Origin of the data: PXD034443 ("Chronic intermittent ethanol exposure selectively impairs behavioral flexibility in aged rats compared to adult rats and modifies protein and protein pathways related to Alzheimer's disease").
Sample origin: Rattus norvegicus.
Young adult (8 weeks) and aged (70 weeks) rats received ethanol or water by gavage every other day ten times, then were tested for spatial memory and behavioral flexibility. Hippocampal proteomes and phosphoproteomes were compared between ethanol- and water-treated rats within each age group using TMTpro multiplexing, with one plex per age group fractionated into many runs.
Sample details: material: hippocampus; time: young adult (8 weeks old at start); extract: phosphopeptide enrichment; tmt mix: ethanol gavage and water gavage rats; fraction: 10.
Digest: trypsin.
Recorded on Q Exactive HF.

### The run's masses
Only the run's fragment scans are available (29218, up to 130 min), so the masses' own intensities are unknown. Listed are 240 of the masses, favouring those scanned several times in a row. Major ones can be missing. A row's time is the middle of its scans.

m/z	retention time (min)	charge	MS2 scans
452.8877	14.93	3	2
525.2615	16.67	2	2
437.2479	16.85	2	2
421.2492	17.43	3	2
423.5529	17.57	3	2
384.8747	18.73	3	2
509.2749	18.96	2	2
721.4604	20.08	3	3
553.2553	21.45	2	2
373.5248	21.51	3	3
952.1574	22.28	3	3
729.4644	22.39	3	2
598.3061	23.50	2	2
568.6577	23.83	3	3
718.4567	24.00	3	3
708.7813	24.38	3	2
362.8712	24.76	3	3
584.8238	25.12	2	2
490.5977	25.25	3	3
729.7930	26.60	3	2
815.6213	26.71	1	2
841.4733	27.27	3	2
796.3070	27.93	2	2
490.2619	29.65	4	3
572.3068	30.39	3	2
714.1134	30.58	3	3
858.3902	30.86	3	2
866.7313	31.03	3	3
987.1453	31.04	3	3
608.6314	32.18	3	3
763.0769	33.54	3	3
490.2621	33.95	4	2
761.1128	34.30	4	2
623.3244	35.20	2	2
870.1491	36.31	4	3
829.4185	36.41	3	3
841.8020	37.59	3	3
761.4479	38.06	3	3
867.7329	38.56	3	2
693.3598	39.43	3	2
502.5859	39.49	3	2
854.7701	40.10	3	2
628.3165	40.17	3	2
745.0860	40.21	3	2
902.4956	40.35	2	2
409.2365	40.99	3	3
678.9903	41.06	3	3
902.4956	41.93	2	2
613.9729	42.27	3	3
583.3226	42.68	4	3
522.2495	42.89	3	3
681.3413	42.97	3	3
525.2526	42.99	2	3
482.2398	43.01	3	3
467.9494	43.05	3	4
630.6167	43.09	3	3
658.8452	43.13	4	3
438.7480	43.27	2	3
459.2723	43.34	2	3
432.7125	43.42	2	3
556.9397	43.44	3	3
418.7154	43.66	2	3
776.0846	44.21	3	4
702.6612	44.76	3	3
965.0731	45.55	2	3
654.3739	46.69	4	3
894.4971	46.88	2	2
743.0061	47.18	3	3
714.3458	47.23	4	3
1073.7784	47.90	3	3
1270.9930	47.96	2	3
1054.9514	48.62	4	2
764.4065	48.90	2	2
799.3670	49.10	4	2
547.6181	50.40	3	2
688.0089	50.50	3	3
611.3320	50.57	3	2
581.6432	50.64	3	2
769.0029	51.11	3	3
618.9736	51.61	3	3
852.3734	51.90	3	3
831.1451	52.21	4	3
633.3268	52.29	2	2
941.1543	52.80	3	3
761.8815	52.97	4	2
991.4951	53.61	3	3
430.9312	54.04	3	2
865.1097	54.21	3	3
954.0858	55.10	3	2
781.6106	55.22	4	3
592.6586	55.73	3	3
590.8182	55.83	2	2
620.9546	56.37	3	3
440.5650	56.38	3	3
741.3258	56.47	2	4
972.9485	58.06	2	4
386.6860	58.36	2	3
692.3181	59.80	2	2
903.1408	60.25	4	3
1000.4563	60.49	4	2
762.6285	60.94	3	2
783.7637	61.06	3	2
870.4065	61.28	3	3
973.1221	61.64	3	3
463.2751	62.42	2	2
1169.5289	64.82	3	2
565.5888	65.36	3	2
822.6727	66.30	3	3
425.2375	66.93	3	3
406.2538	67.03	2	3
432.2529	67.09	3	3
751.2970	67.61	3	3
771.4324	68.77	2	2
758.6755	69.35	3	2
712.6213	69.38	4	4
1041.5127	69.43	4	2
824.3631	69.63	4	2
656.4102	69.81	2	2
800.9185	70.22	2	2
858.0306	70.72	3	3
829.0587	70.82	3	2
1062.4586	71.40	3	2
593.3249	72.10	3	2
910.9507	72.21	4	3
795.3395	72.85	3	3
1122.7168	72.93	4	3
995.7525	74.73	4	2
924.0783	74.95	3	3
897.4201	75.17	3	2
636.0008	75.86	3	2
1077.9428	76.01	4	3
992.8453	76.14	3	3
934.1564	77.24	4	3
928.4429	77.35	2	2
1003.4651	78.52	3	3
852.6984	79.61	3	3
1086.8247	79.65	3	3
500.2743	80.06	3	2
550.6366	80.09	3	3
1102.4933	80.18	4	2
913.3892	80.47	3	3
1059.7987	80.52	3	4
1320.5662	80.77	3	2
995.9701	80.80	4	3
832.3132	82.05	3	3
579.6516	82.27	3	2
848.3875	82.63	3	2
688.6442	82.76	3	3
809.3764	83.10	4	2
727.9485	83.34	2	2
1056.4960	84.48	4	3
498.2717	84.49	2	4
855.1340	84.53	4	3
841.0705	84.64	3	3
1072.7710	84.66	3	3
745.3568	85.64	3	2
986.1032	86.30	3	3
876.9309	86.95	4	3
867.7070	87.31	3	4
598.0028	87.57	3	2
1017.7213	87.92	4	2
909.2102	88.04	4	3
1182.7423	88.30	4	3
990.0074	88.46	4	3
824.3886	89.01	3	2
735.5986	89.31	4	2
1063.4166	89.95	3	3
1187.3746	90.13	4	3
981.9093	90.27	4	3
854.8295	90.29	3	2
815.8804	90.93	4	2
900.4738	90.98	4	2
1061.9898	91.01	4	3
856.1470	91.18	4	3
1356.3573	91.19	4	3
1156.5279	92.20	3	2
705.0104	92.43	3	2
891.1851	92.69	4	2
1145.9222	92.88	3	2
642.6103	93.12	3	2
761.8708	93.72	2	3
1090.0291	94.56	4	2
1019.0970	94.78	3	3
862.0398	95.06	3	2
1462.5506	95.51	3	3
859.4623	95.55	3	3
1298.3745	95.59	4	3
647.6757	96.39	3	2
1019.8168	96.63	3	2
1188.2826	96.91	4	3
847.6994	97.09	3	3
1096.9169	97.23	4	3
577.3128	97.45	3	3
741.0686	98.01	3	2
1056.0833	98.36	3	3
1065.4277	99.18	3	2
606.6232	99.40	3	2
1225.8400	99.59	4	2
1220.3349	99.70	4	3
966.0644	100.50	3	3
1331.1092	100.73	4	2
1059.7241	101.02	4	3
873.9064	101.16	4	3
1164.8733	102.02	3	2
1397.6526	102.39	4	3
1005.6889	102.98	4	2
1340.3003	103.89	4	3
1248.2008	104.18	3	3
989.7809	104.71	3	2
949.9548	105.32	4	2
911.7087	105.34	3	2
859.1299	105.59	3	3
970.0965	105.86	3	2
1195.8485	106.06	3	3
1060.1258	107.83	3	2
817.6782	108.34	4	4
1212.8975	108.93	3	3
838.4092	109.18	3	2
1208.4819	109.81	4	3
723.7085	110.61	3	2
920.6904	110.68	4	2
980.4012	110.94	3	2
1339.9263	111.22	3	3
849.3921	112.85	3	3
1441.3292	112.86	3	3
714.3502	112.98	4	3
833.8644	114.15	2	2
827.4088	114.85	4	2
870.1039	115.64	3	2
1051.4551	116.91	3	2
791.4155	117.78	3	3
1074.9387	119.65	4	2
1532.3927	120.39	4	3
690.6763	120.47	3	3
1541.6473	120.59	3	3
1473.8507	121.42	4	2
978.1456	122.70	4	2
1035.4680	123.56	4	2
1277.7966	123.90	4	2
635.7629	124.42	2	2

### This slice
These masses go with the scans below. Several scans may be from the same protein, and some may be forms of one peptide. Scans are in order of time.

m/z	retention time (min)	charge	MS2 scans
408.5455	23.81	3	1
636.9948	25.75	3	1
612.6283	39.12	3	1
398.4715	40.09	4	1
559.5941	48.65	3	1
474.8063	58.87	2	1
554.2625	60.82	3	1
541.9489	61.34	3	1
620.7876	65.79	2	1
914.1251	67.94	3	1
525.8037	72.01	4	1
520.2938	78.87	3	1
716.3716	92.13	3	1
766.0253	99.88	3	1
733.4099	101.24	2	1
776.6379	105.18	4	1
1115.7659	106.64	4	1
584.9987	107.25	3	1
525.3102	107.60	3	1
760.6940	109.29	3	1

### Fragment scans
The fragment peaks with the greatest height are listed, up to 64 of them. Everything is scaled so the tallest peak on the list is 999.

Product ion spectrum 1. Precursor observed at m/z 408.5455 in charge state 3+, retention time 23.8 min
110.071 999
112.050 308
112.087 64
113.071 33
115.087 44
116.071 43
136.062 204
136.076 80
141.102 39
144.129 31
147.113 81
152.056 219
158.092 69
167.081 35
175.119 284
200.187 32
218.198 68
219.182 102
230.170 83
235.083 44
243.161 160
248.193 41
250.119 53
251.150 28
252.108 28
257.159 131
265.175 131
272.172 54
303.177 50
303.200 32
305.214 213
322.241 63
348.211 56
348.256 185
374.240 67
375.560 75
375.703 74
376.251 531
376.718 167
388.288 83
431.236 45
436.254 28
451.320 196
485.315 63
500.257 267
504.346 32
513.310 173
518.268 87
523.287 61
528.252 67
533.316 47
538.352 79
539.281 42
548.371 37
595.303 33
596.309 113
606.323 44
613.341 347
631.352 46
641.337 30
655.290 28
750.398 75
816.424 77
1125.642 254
Peak identities: 175.119 [y1] | 303.177 [y2] | 431.236 [y3] | 376.251 [b1] | 513.310 [b2] | 257.159 [b2²⁺] | 158.092 [y1-NH3] | 500.257 [y4-H3PO4] | 613.341 [y5-H3PO4] | 750.398 [y6-H3PO4] | 375.703 [y6-H3PO4²⁺] | 348.211 [b4-H3PO4²⁺] | 348.256 [a1] | 485.315 [a2] | 251.150 [int(HL)] | 110.071 [imm(H)] | 112.087 [imm(R-NH3)] | 305.214 [cleaved tag]
Putative peptide: [TMTpro]-AHLS[Phospho]QQR
Probability: 99%

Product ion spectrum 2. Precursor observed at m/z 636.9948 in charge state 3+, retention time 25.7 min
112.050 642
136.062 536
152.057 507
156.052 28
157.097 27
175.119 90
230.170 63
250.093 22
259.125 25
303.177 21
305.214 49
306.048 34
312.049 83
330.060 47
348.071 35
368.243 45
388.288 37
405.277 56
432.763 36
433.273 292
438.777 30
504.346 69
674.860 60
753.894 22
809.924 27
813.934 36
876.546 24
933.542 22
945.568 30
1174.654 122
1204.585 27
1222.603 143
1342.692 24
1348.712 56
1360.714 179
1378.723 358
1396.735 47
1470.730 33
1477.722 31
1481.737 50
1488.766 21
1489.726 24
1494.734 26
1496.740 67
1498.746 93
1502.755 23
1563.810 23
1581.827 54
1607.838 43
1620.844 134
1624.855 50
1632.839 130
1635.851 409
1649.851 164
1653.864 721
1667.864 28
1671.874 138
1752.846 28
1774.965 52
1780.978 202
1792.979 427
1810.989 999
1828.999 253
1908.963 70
Peak identities: 175.119 [y1] | 303.177 [y2] | 368.243 [y3²⁺] | 432.763 [y4²⁺] | 433.273 [b1] | 933.542 [y5-H3PO4] | 1378.723 [y10-H3PO4] | 405.277 [a1] | 1908.963 [parent] | 305.214 [cleaved tag]
Putative peptide: [TMTpro]-QPSSSSS[Phospho]EK[TMTpro]QR
Probability: 35%
Not ruled out: [TMTpro]-QPSSSS[Phospho]SEK[TMTpro]QR (20%); [TMTpro]-QPSS[Phospho]SSSEK[TMTpro]QR (15%); [TMTpro]-QPSSS[Phospho]SSEK[TMTpro]QR (10%)

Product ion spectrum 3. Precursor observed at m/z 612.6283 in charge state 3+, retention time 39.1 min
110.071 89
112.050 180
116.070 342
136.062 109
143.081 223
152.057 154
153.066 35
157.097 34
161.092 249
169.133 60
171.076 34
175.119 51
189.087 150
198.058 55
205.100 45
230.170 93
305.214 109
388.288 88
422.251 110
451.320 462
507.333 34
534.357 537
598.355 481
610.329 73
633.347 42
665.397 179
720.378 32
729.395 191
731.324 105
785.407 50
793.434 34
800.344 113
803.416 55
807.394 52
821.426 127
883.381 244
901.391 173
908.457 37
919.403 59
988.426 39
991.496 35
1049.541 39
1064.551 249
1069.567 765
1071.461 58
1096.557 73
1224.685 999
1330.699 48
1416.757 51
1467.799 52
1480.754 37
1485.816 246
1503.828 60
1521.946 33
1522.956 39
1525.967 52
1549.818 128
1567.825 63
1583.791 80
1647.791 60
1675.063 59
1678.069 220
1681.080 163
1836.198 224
Peak identities: 175.119 [y1] | 633.347 [b4] | 800.344 [b5] | 110.071 [imm(H)] | 305.214 [cleaved tag]
Putative peptide: [TMTpro]-SPSGS[Phospho]PHRSASPER
Probability: 15%
Not ruled out: [TMTpro]-SPSGSPHRS[Phospho]ASPER (5%); [TMTpro]-SPSGSPHRSAS[Phospho]PER (5%)

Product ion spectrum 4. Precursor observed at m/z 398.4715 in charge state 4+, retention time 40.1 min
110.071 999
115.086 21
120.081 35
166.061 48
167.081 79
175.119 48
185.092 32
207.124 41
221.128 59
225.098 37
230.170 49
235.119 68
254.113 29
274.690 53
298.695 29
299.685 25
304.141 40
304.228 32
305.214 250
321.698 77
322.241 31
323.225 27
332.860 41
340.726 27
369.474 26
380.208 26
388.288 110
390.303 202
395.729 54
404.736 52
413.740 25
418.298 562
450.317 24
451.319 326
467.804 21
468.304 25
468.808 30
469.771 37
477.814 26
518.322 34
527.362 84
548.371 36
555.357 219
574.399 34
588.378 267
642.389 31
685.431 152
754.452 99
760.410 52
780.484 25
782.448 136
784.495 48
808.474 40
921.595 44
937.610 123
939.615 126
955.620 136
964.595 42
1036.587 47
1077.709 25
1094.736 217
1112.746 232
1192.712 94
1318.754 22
Peak identities: 451.319 [y1] | 588.378 [y2] | 685.431 [y3] | 418.298 [b1] | 555.357 [b2] | 642.389 [b3] | 321.698 [b3²⁺] | 754.452 [y4-H3PO4] | 469.771 [y6-H3PO4²⁺] | 404.736 [b5-H3PO4²⁺] | 390.303 [a1] | 527.362 [a2] | 167.081 [int(SP-H2O)] | 185.092 [int(SP)] | 207.124 [int(PH-CO)] | 225.098 [int(HS)] | 235.119 [int(PH)] | 110.071 [imm(H)] | 305.214 [cleaved tag]
Putative peptide: [TMTpro]-IHSPS[Phospho]PHK[TMTpro]
Probability: 99%

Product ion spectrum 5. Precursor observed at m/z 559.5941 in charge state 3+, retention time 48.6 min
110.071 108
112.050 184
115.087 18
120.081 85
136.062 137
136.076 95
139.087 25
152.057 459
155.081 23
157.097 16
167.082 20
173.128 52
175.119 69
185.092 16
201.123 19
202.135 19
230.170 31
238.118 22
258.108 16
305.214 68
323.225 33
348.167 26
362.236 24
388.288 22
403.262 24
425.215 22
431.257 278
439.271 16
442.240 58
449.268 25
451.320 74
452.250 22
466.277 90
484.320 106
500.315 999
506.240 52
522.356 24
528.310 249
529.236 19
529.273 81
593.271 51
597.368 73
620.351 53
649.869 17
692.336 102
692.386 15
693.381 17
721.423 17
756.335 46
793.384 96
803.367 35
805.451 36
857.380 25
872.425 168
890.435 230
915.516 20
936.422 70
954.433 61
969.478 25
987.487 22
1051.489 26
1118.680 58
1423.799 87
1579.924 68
Peak identities: 175.119 [y1] | 506.240 [y4] | 593.271 [y5] | 756.335 [y6] | 857.380 [y7] | 954.433 [y8] | 1051.489 [y9] | 362.236 [b1] | 529.236 [b2] | 442.240 [y4-CH4SO] | 529.273 [y5-CH4SO] | 692.336 [y6-CH4SO] | 793.384 [y7-CH4SO] | 890.435 [y8-CH4SO] | 936.422 [y8-H2O] | 987.487 [y9-CH4SO] | 431.257 [b2-H3PO4] | 528.310 [b3-H3PO4] | 136.076 [imm(Y)] | 305.214 [cleaved tag]
Putative peptide: [TMTpro]-GS[Phospho]PPPTYSPSM[Oxidation]R
Probability: 99%

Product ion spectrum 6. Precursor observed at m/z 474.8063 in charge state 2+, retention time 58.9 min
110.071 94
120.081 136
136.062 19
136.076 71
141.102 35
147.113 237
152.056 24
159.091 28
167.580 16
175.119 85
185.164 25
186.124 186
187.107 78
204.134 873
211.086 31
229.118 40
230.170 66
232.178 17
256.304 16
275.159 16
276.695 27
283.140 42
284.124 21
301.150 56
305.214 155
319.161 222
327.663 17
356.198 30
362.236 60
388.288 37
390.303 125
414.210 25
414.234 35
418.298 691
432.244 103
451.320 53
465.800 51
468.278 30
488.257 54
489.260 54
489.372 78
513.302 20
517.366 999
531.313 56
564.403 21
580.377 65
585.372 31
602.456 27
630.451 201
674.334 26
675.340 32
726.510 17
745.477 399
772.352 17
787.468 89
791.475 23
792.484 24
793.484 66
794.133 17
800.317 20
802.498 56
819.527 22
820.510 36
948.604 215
Peak identities: none made
Putative peptide: no peptide assigned

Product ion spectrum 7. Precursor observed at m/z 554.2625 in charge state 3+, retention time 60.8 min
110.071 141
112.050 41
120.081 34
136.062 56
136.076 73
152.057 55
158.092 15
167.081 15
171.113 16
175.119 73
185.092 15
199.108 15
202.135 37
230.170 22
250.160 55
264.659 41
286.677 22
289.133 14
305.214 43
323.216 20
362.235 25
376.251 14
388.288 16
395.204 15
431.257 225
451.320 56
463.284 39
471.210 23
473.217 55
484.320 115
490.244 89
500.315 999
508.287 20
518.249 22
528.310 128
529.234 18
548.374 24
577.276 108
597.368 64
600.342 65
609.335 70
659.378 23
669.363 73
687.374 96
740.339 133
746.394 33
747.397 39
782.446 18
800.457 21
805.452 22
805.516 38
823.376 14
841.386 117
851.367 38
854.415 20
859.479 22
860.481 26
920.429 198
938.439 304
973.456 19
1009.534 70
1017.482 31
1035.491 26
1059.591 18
Compared with scan 5, the neutral mass is about 15.99 Da lighter. Shared peaks include scan 5's b1, b2 and y1. Moved by the same mass: scan 5's y4 to 490.244, y5 to 577.276, y6 to 740.339, y7 to 841.386, y8 to 938.439.
Peak identities: 175.119 [y1] | 490.244 [y4] | 577.276 [y5] | 740.339 [y6] | 841.386 [y7] | 938.439 [y8] | 1035.491 [y9] | 518.249 [y9²⁺] | 362.235 [b1] | 529.234 [b2] | 158.092 [y1-NH3] | 289.133 [y2-NH3] | 473.217 [y4-NH3] | 823.376 [y7-H2O] | 920.429 [y8-H2O] | 1017.482 [y9-H2O] | 431.257 [b2-H3PO4] | 528.310 [b3-H3PO4] | 136.076 [imm(Y)] | 305.214 [cleaved tag]
Putative peptide: [TMTpro]-GS[Phospho]PPPTYSPSMR
Probability: 99%

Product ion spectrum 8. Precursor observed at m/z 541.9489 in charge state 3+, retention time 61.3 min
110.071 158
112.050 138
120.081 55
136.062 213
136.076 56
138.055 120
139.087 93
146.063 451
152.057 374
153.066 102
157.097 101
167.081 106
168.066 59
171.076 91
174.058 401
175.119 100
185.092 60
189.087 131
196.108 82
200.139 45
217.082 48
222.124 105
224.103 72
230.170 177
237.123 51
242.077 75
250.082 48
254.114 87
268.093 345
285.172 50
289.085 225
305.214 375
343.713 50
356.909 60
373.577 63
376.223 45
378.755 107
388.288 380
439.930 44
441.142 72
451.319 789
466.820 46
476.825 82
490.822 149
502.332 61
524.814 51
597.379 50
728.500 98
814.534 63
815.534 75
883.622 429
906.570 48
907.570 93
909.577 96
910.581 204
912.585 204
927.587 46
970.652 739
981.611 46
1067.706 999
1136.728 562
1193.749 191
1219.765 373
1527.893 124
Peak identities: 451.319 [y1] | 883.622 [y2] | 970.652 [y3] | 1067.706 [y4] | 174.058 [b1] | 289.085 [b2] | 476.825 [y3-H2O²⁺] | 1136.728 [y5-H3PO4] | 146.063 [a1] | 157.097 [int(PS-CO)] | 167.081 [int(PS-H2O)] | 185.092 [int(PS)] | 189.087 [int(DT-CO)] | 217.082 [int(DT)] | 305.214 [cleaved tag]
Putative peptide: [Acetyl]-MDTS[Phospho]PSK[TMTpro]K[TMTpro]
Probability: 50%
Not ruled out: [Acetyl]-MDT[Phospho]SPSK[TMTpro]K[TMTpro] (5%)

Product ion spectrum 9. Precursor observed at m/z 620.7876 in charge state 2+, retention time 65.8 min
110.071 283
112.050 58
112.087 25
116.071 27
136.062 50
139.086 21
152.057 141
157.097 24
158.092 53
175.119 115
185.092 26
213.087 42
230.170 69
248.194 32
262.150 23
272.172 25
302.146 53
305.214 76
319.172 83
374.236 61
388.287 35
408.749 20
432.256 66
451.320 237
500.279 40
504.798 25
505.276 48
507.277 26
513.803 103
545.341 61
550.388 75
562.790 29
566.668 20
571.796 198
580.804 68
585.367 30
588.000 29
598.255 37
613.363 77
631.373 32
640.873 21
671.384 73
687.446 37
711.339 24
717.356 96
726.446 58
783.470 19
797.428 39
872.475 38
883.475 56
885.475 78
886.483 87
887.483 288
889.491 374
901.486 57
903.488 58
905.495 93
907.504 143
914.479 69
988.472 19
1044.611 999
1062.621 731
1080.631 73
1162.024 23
Peak identities: 175.119 [y1] | 262.150 [y2] | 319.172 [y3] | 432.256 [y4] | 545.341 [y5] | 158.092 [y1-NH3] | 302.146 [y3-NH3] | 671.384 [y7-H3PO4] | 598.255 [b3-H3PO4] | 711.339 [b4-H3PO4] | 571.796 [parent-H3PO4²⁺] | 112.087 [imm(R-NH3)] | 305.214 [cleaved tag]
Putative peptide: [TMTpro]-S[Phospho]GS[Phospho]IIGSR
Probability: 90%

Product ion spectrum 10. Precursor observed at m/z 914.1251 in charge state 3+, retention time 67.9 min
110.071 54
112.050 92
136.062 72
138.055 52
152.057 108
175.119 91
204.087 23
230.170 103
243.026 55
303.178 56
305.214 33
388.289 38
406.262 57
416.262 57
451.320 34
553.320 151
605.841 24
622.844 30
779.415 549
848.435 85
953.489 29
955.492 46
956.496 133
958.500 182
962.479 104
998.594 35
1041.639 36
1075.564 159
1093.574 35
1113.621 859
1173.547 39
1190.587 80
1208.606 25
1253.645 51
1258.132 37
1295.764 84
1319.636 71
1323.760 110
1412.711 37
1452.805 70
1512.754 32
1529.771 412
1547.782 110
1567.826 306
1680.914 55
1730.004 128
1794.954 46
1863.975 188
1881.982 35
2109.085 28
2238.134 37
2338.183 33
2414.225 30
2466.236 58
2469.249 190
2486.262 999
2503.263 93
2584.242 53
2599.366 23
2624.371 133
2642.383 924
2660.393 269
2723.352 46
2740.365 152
Peak identities: 175.119 [y1] | 303.178 [y2] | 416.262 [y3] | 553.320 [y4] | 779.415 [y6] | 1173.547 [y9] | 406.262 [b1] | 998.594 [b3] | 1113.621 [b4] | 605.841 [b5²⁺] | 1323.760 [b6] | 1452.805 [b7] | 1567.826 [b8] | 1680.914 [b9] | 1794.954 [b10] | 848.435 [y7-H3PO4] | 962.479 [y8-H3PO4] | 1075.564 [y9-H3PO4] | 1190.587 [y10-H3PO4] | 1319.636 [y11-H3PO4] | 1529.771 [y13-H3PO4] | 1863.975 [b11-H3PO4] | 1295.764 [a6] | 2740.365 [parent] | 110.071 [imm(H)] | 305.214 [cleaved tag]
Putative peptide: [TMTpro]-TC[Carbamidomethyl]K[TMTpro]DPIEDINS[Phospho]PEHIQR
Probability: 99%

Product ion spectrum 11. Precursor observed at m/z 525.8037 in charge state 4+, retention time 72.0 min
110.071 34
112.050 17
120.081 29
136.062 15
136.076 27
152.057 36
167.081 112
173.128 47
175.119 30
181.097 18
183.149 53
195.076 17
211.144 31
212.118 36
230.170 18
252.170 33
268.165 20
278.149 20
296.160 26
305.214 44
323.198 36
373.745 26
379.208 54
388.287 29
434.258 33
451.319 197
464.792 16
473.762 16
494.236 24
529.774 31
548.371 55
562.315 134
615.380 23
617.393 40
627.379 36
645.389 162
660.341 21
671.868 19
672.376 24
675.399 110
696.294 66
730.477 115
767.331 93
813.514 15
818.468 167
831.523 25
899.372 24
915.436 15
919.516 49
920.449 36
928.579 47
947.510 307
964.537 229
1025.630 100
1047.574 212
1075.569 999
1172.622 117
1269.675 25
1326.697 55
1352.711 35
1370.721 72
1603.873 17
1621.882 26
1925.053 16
Peak identities: 451.319 [y1] | 548.371 [y2] | 617.393 [y3] | 730.477 [y4] | 831.523 [y5] | 928.579 [y6] | 464.792 [y6²⁺] | 1025.630 [y7] | 818.468 [b4] | 947.510 [b5] | 1075.569 [b6] | 1172.622 [b7] | 1269.675 [b8] | 1370.721 [b9] | 813.514 [y5-H2O] | 1621.882 [y12-H2O] | 529.774 [b6-NH3²⁺] | 1352.711 [b9-H2O] | 919.516 [a5] | 1047.574 [a6] | 167.081 [int(S[Dehydrated]P)] | 278.149 [int(PPT-H2O)] | 296.160 [int(PPT)] | 305.214 [cleaved tag]
Putative peptide: [TMTpro]-RLEDEQPPTLS[Dehydrated]PK[TMTpro]
Probability: 90%

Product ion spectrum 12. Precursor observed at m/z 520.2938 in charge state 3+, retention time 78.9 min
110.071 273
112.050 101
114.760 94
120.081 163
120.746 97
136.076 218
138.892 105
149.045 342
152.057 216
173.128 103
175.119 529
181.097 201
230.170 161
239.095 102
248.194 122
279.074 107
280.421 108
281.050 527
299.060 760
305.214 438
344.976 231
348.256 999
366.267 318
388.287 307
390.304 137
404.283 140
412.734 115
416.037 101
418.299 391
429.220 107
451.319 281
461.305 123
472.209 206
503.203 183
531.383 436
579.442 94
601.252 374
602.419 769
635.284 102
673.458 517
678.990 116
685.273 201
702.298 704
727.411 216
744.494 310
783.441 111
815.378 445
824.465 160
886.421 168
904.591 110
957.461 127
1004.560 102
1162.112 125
Peak identities: 175.119 [y1] | 472.209 [y3] | 601.252 [y4] | 702.298 [y5] | 815.378 [y6] | 886.421 [y7] | 957.461 [y8] | 418.299 [b1] | 531.383 [b2] | 602.419 [b3] | 673.458 [b4] | 744.494 [b5] | 685.273 [y5-NH3] | 390.304 [a1] | 110.071 [imm(H)] | 305.214 [cleaved tag]
Putative peptide: [TMTpro]-ILAAALTEC[Carbamidomethyl]HR
Probability: 99%

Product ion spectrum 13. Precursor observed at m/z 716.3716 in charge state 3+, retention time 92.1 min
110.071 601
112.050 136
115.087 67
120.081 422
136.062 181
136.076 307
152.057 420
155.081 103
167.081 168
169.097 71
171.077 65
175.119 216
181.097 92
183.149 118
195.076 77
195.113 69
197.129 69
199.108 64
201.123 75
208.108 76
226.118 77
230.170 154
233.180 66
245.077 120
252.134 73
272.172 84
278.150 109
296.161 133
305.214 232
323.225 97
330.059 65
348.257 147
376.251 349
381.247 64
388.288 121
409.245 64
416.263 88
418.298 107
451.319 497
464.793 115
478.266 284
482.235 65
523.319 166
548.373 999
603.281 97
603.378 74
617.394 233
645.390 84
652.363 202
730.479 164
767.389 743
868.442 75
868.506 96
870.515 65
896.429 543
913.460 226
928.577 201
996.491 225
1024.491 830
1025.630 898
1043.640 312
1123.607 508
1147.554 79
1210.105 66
Peak identities: 451.319 [y1] | 548.373 [y2] | 1123.607 [y7] | 376.251 [b1] | 523.319 [b2] | 652.363 [b3] | 767.389 [b4] | 896.429 [b5] | 1024.491 [b6] | 617.394 [y3-H3PO4] | 730.479 [y4-H3PO4] | 416.263 [y5-H3PO4²⁺] | 928.577 [y6-H3PO4] | 464.793 [y6-H3PO4²⁺] | 1025.630 [y7-H3PO4] | 348.257 [a1] | 868.442 [a5] | 996.491 [a6] | 181.097 [int(PT-H2O)] | 195.113 [int(PP)] | 199.108 [int(PT)] | 226.118 [int(QP)] | 245.077 [int(ED)] | 278.150 [int(PPT-H2O)] | 296.161 [int(PPT)] | 409.245 [int(PPTL)] | 120.081 [imm(F)] | 305.214 [cleaved tag]
Putative peptide: [TMTpro]-AFEDEQPPTLS[Phospho]PK[TMTpro]
Probability: 99%

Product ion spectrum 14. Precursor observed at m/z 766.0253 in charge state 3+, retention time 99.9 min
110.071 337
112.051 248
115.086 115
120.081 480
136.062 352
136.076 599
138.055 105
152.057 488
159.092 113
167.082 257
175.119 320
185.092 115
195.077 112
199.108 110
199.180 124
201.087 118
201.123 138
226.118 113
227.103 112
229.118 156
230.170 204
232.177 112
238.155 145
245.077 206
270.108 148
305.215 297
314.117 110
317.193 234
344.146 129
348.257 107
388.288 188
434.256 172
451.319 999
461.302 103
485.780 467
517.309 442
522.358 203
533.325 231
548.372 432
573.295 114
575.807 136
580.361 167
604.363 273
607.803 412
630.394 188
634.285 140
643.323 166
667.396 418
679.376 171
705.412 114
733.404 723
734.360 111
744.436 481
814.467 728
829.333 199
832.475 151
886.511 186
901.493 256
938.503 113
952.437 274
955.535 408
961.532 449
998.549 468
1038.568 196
Peak identities: 175.119 [y1] | 317.193 [y3] | 517.309 [y5] | 630.394 [y6] | 744.436 [y7] | 886.511 [y9] | 434.256 [b1] | 533.325 [b2] | 604.363 [b3] | 733.404 [b4] | 832.475 [b5] | 955.535 [y10-H3PO4] | 814.467 [b5-H2O] | 901.493 [b6-H3PO4] | 998.549 [b7-H3PO4] | 705.412 [a4] | 305.215 [cleaved tag]
Putative peptide: [TMTpro]-EVAEVS[Phospho]PM[Oxidation]S[Phospho]AANISIAAR
Probability: 99%

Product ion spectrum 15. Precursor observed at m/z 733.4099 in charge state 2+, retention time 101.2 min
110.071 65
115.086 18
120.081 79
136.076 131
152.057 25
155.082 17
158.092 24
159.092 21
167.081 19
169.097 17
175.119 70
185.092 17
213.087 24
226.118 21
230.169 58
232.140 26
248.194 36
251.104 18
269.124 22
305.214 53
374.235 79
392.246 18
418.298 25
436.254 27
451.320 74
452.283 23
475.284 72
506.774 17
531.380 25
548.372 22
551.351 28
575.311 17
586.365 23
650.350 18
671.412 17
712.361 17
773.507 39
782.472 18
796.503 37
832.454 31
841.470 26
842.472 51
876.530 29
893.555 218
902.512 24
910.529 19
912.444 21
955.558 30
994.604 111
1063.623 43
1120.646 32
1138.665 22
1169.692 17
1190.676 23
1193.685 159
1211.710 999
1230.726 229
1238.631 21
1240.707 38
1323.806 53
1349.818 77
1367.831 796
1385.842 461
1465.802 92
Peak identities: 175.119 [y1] | 232.140 [y2] | 586.365 [y5] | 796.503 [y7] | 893.555 [y8] | 994.604 [y9] | 158.092 [y1-NH3] | 876.530 [y8-NH3] | 475.284 [b2-H3PO4] | 782.472 [b5-H3PO4] | 910.529 [b6-H3PO4] | 1465.802 [parent] | 305.214 [cleaved tag]
Putative peptide: [TMTpro]-S[Phospho]TPPLQLLGR
Probability: 75%
Not ruled out: [TMTpro]-ST[Phospho]PPLQLLGR (10%)

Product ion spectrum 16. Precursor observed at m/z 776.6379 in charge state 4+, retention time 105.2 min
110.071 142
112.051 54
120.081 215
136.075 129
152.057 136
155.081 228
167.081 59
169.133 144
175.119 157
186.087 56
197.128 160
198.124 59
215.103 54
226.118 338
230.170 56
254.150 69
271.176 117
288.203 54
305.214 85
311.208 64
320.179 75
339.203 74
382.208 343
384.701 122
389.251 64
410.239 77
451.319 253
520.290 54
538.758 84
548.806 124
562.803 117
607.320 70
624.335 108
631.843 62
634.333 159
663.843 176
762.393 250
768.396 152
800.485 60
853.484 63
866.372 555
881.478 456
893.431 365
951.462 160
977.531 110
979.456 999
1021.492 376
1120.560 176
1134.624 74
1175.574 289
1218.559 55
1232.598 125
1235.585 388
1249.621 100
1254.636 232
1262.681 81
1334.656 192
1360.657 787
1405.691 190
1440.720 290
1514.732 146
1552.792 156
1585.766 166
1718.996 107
Peak identities: 175.119 [y1] | 288.203 [y2] | 389.251 [y3] | 520.290 [y4] | 634.333 [y5] | 762.393 [y6] | 893.431 [y7] | 1021.492 [y8] | 1120.560 [y9] | 1235.585 [y10] | 1334.656 [y11] | 1405.691 [y12] | 866.372 [b5] | 979.456 [b6] | 538.758 [b7²⁺] | 1175.574 [b8] | 1232.598 [b9] | 1360.657 [b10] | 1514.732 [b12] | 1585.766 [b13] | 271.176 [y2-NH3] | 1218.559 [y10-NH3] | 320.179 [b4-H3PO4²⁺] | 768.396 [b5-H3PO4] | 384.701 [b5-H3PO4²⁺] | 881.478 [b6-H3PO4] | 1134.624 [b9-H3PO4] | 1262.681 [b10-H3PO4] | 631.843 [b10-H3PO4²⁺] | 951.462 [a6] | 155.081 [int(PG)] | 169.133 [int(PV-CO)] | 186.087 [int(GQ)] | 197.128 [int(PV)] | 198.124 [int(QP-CO)] | 215.103 [int(VD)] | 226.118 [int(QP)] | 254.150 [int(PVG)] | 339.203 [int(PGAL)] | 382.208 [int(PVGQ)] | 410.239 [int(PGALA)] | 110.071 [imm(H)] | 305.214 [cleaved tag]
Putative peptide: [TMTpro]-GHS[Phospho]AEIPVGQPGALAVDVQMQNMTLR
Probability: 99%

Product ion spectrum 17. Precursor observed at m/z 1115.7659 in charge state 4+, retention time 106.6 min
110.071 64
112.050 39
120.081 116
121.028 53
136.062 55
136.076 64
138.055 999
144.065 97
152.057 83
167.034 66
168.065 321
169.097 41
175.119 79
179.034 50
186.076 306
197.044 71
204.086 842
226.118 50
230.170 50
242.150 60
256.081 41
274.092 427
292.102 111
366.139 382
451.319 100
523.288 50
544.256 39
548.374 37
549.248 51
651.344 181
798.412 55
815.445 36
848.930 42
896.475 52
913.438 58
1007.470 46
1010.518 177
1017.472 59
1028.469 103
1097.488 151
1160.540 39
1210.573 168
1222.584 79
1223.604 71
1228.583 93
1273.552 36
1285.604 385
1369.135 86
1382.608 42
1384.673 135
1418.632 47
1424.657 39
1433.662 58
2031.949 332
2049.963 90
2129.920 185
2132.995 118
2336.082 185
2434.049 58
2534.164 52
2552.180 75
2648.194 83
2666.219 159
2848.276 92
Peak identities: 175.119 [y1] | 896.475 [y8] | 1010.518 [y9] | 2129.920 [y19] | 1382.608 [y25²⁺] | 523.288 [b2] | 651.344 [b3] | 798.412 [b4] | 913.438 [b5] | 1028.469 [b6] | 1228.583 [b8] | 1285.604 [b9] | 1384.673 [b10] | 2031.949 [y19-H3PO4] | 2132.995 [y20-H3PO4] | 1273.552 [y23-NH3²⁺] | 2552.180 [y24-H3PO4] | 2666.219 [y25-H3PO4] | 1369.135 [y26-H3PO4²⁺] | 1097.488 [b7-H2O] | 1210.573 [b8-H2O] | 110.071 [imm(H)] | 120.081 [imm(F)]
Putative peptide: [TMTpro]-SMQFDDSIGVLQANSQGFTPPGMDRSS[Phospho]PDNSPVHGMLR
Probability: 65%
Not ruled out: [TMTpro]-SMQFDDSIGVLQANSQGFTPPGMDRS[Phospho]SPDNSPVHGMLR (15%); [TMTpro]-SMQFDDSIGVLQANSQGFT[Phospho]PPGMDRSSPDNSPVHGMLR (5%)

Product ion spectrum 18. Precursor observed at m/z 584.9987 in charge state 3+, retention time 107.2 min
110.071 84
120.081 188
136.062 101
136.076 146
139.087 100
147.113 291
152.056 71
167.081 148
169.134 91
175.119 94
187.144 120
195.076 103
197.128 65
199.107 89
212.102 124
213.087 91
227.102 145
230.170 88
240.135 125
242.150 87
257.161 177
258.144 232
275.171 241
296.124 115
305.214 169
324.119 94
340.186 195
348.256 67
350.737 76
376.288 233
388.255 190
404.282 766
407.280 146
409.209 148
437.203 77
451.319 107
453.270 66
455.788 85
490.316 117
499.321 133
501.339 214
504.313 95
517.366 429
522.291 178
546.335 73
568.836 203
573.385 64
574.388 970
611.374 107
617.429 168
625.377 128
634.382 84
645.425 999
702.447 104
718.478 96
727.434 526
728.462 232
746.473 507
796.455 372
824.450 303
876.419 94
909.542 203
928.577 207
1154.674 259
Peak identities: none made
Putative peptide: unidentified

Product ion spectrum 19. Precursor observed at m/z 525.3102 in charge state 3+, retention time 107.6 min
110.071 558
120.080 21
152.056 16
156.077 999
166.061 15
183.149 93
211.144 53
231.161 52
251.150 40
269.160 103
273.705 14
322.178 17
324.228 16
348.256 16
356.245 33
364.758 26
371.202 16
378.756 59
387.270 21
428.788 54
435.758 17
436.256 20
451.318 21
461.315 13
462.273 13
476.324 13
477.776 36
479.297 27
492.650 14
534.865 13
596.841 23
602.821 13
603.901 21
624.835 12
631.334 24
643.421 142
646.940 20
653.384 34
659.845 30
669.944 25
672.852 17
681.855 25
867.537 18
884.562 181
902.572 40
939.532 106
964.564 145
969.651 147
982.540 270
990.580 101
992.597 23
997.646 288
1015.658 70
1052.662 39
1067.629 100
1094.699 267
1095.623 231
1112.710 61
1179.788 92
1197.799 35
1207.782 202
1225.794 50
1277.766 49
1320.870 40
Peak identities: 156.077 [y1] | 269.160 [y2] | 479.297 [y4] | 461.315 [b1] | 231.161 [b1²⁺] | 371.202 [b3²⁺] | 982.540 [b5] | 1095.623 [b6] | 596.841 [b7²⁺] | 653.384 [b8²⁺] | 251.150 [y2-H2O] | 643.421 [b3-H3PO4] | 378.756 [b4-H3PO4²⁺] | 884.562 [b5-H3PO4] | 997.646 [b6-H3PO4] | 1094.699 [b7-H3PO4] | 1207.782 [b8-H3PO4] | 1320.870 [b9-H3PO4] | 1067.629 [a6] | 492.650 [parent-H3PO4³⁺] | 183.149 [int(LP-CO)] | 211.144 [int(LP)] | 324.228 [int(LPI)] | 110.071 [imm(H)]
Putative peptide: [TMTpro]-RLS[Phospho]LQLPILH
Probability: 99%

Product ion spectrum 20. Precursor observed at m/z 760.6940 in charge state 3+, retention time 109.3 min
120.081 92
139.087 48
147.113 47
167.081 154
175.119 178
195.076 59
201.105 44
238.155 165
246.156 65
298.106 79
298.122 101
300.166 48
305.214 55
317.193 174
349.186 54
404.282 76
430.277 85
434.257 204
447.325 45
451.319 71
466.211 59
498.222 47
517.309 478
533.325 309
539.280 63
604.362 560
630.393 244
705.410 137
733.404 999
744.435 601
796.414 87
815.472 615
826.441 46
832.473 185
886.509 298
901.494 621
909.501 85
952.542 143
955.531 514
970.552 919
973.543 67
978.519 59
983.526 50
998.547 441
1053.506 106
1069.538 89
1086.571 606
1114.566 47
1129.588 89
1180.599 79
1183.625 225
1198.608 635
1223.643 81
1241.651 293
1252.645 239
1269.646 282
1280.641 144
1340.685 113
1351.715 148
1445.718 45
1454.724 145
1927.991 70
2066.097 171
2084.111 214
Against scan 14, this peptide measures about 15.99 Da lighter. The peaks in common include scan 14's b4, b5, y1, y3, y5, y6, y7 and y9.
Peak identities: 175.119 [y1] | 246.156 [y2] | 317.193 [y3] | 430.277 [y4] | 517.309 [y5] | 630.393 [y6] | 744.435 [y7] | 815.472 [y8] | 886.509 [y9] | 1053.506 [y10] | 434.257 [b1] | 533.325 [b2] | 604.362 [b3] | 733.404 [b4] | 832.473 [b5] | 300.166 [y3-NH3] | 955.531 [y10-H3PO4] | 1086.571 [y11-H3PO4] | 1183.625 [y12-H3PO4] | 901.494 [b6-H3PO4] | 998.547 [b7-H3PO4] | 1129.588 [b8-H3PO4] | 705.410 [a4] | 305.214 [cleaved tag]
Putative peptide: [TMTpro]-EVAEVS[Phospho]PMS[Phospho]AANISIAAR
Probability: 99%

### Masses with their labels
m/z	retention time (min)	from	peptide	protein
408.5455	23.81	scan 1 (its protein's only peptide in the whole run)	[TMTpro]-AHLS[Phospho]QQR	Nrip2 (rests on one peptide)
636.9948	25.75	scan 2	[TMTpro]-QPSSSSS[Phospho]EK[TMTpro]QR (only a guess)	Cacna1b, if the peptide is right
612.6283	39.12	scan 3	[TMTpro]-SPSGS[Phospho]PHRSASPER (only a guess)	Srsf7, if the peptide is right
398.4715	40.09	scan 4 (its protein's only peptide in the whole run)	[TMTpro]-IHSPS[Phospho]PHK[TMTpro]	Phaf1 (rests on one peptide)
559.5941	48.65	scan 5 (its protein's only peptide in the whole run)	[TMTpro]-GS[Phospho]PPPTYSPSM[Oxidation]R	Ttyh2 (rests on one peptide)
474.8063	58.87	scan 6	unassigned	-
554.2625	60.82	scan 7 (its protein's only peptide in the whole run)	[TMTpro]-GS[Phospho]PPPTYSPSMR	Ttyh2 (rests on one peptide)
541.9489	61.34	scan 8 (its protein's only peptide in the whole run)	[Acetyl]-MDTS[Phospho]PSK[TMTpro]K[TMTpro] (uncertain)	Slc35g2, if the peptide is right (rests on one peptide)
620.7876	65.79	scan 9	[TMTpro]-S[Phospho]GS[Phospho]IIGSR	Srsf7
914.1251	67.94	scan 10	[TMTpro]-TC[Carbamidomethyl]K[TMTpro]DPIEDINS[Phospho]PEHIQR	Gabbr2
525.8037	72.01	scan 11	[TMTpro]-RLEDEQPPTLS[Dehydrated]PK[TMTpro]	Kcnma1
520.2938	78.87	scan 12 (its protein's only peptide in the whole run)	[TMTpro]-ILAAALTEC[Carbamidomethyl]HR	Rangap1 (rests on one peptide)
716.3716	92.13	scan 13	[TMTpro]-AFEDEQPPTLS[Phospho]PK[TMTpro]	a variant or close relative of Kcnma1
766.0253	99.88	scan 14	[TMTpro]-EVAEVS[Phospho]PM[Oxidation]S[Phospho]AANISIAAR	Cacna1b
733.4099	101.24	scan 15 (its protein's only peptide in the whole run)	[TMTpro]-S[Phospho]TPPLQLLGR (site uncertain)	Arhgef26 (rests on one peptide)
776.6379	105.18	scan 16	[TMTpro]-GHS[Phospho]AEIPVGQPGALAVDVQMQNMTLR	Cacna1b
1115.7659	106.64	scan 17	[TMTpro]-SMQFDDSIGVLQANSQGFTPPGMDRSS[Phospho]PDNSPVHGMLR (site uncertain)	Kcnma1
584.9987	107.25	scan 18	unassigned	-
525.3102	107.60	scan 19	[TMTpro]-RLS[Phospho]LQLPILH	Gabbr2
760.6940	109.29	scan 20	[TMTpro]-EVAEVS[Phospho]PMS[Phospho]AANISIAAR	Cacna1b

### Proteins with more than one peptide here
- Scans 10 and 19: 2 peptides of Gamma-aminobutyric acid type B receptor subunit 2 (Gabbr2, O88871). These scans cover residues 873-899 of its 940 residues.
- Scans 11, 13 and 17: 3 peptides of Calcium-activated potassium channel subunit alpha-1 (Kcnma1, Q62976) or of its close relatives.
- Scans 14, 16 and 20: 2 peptides of Voltage-dependent N-type calcium channel subunit alpha-1B (Cacna1b, Q02294). These scans cover residues 741-758 and 1958-1983 of its 2336 residues. Scan 2 may belong here too.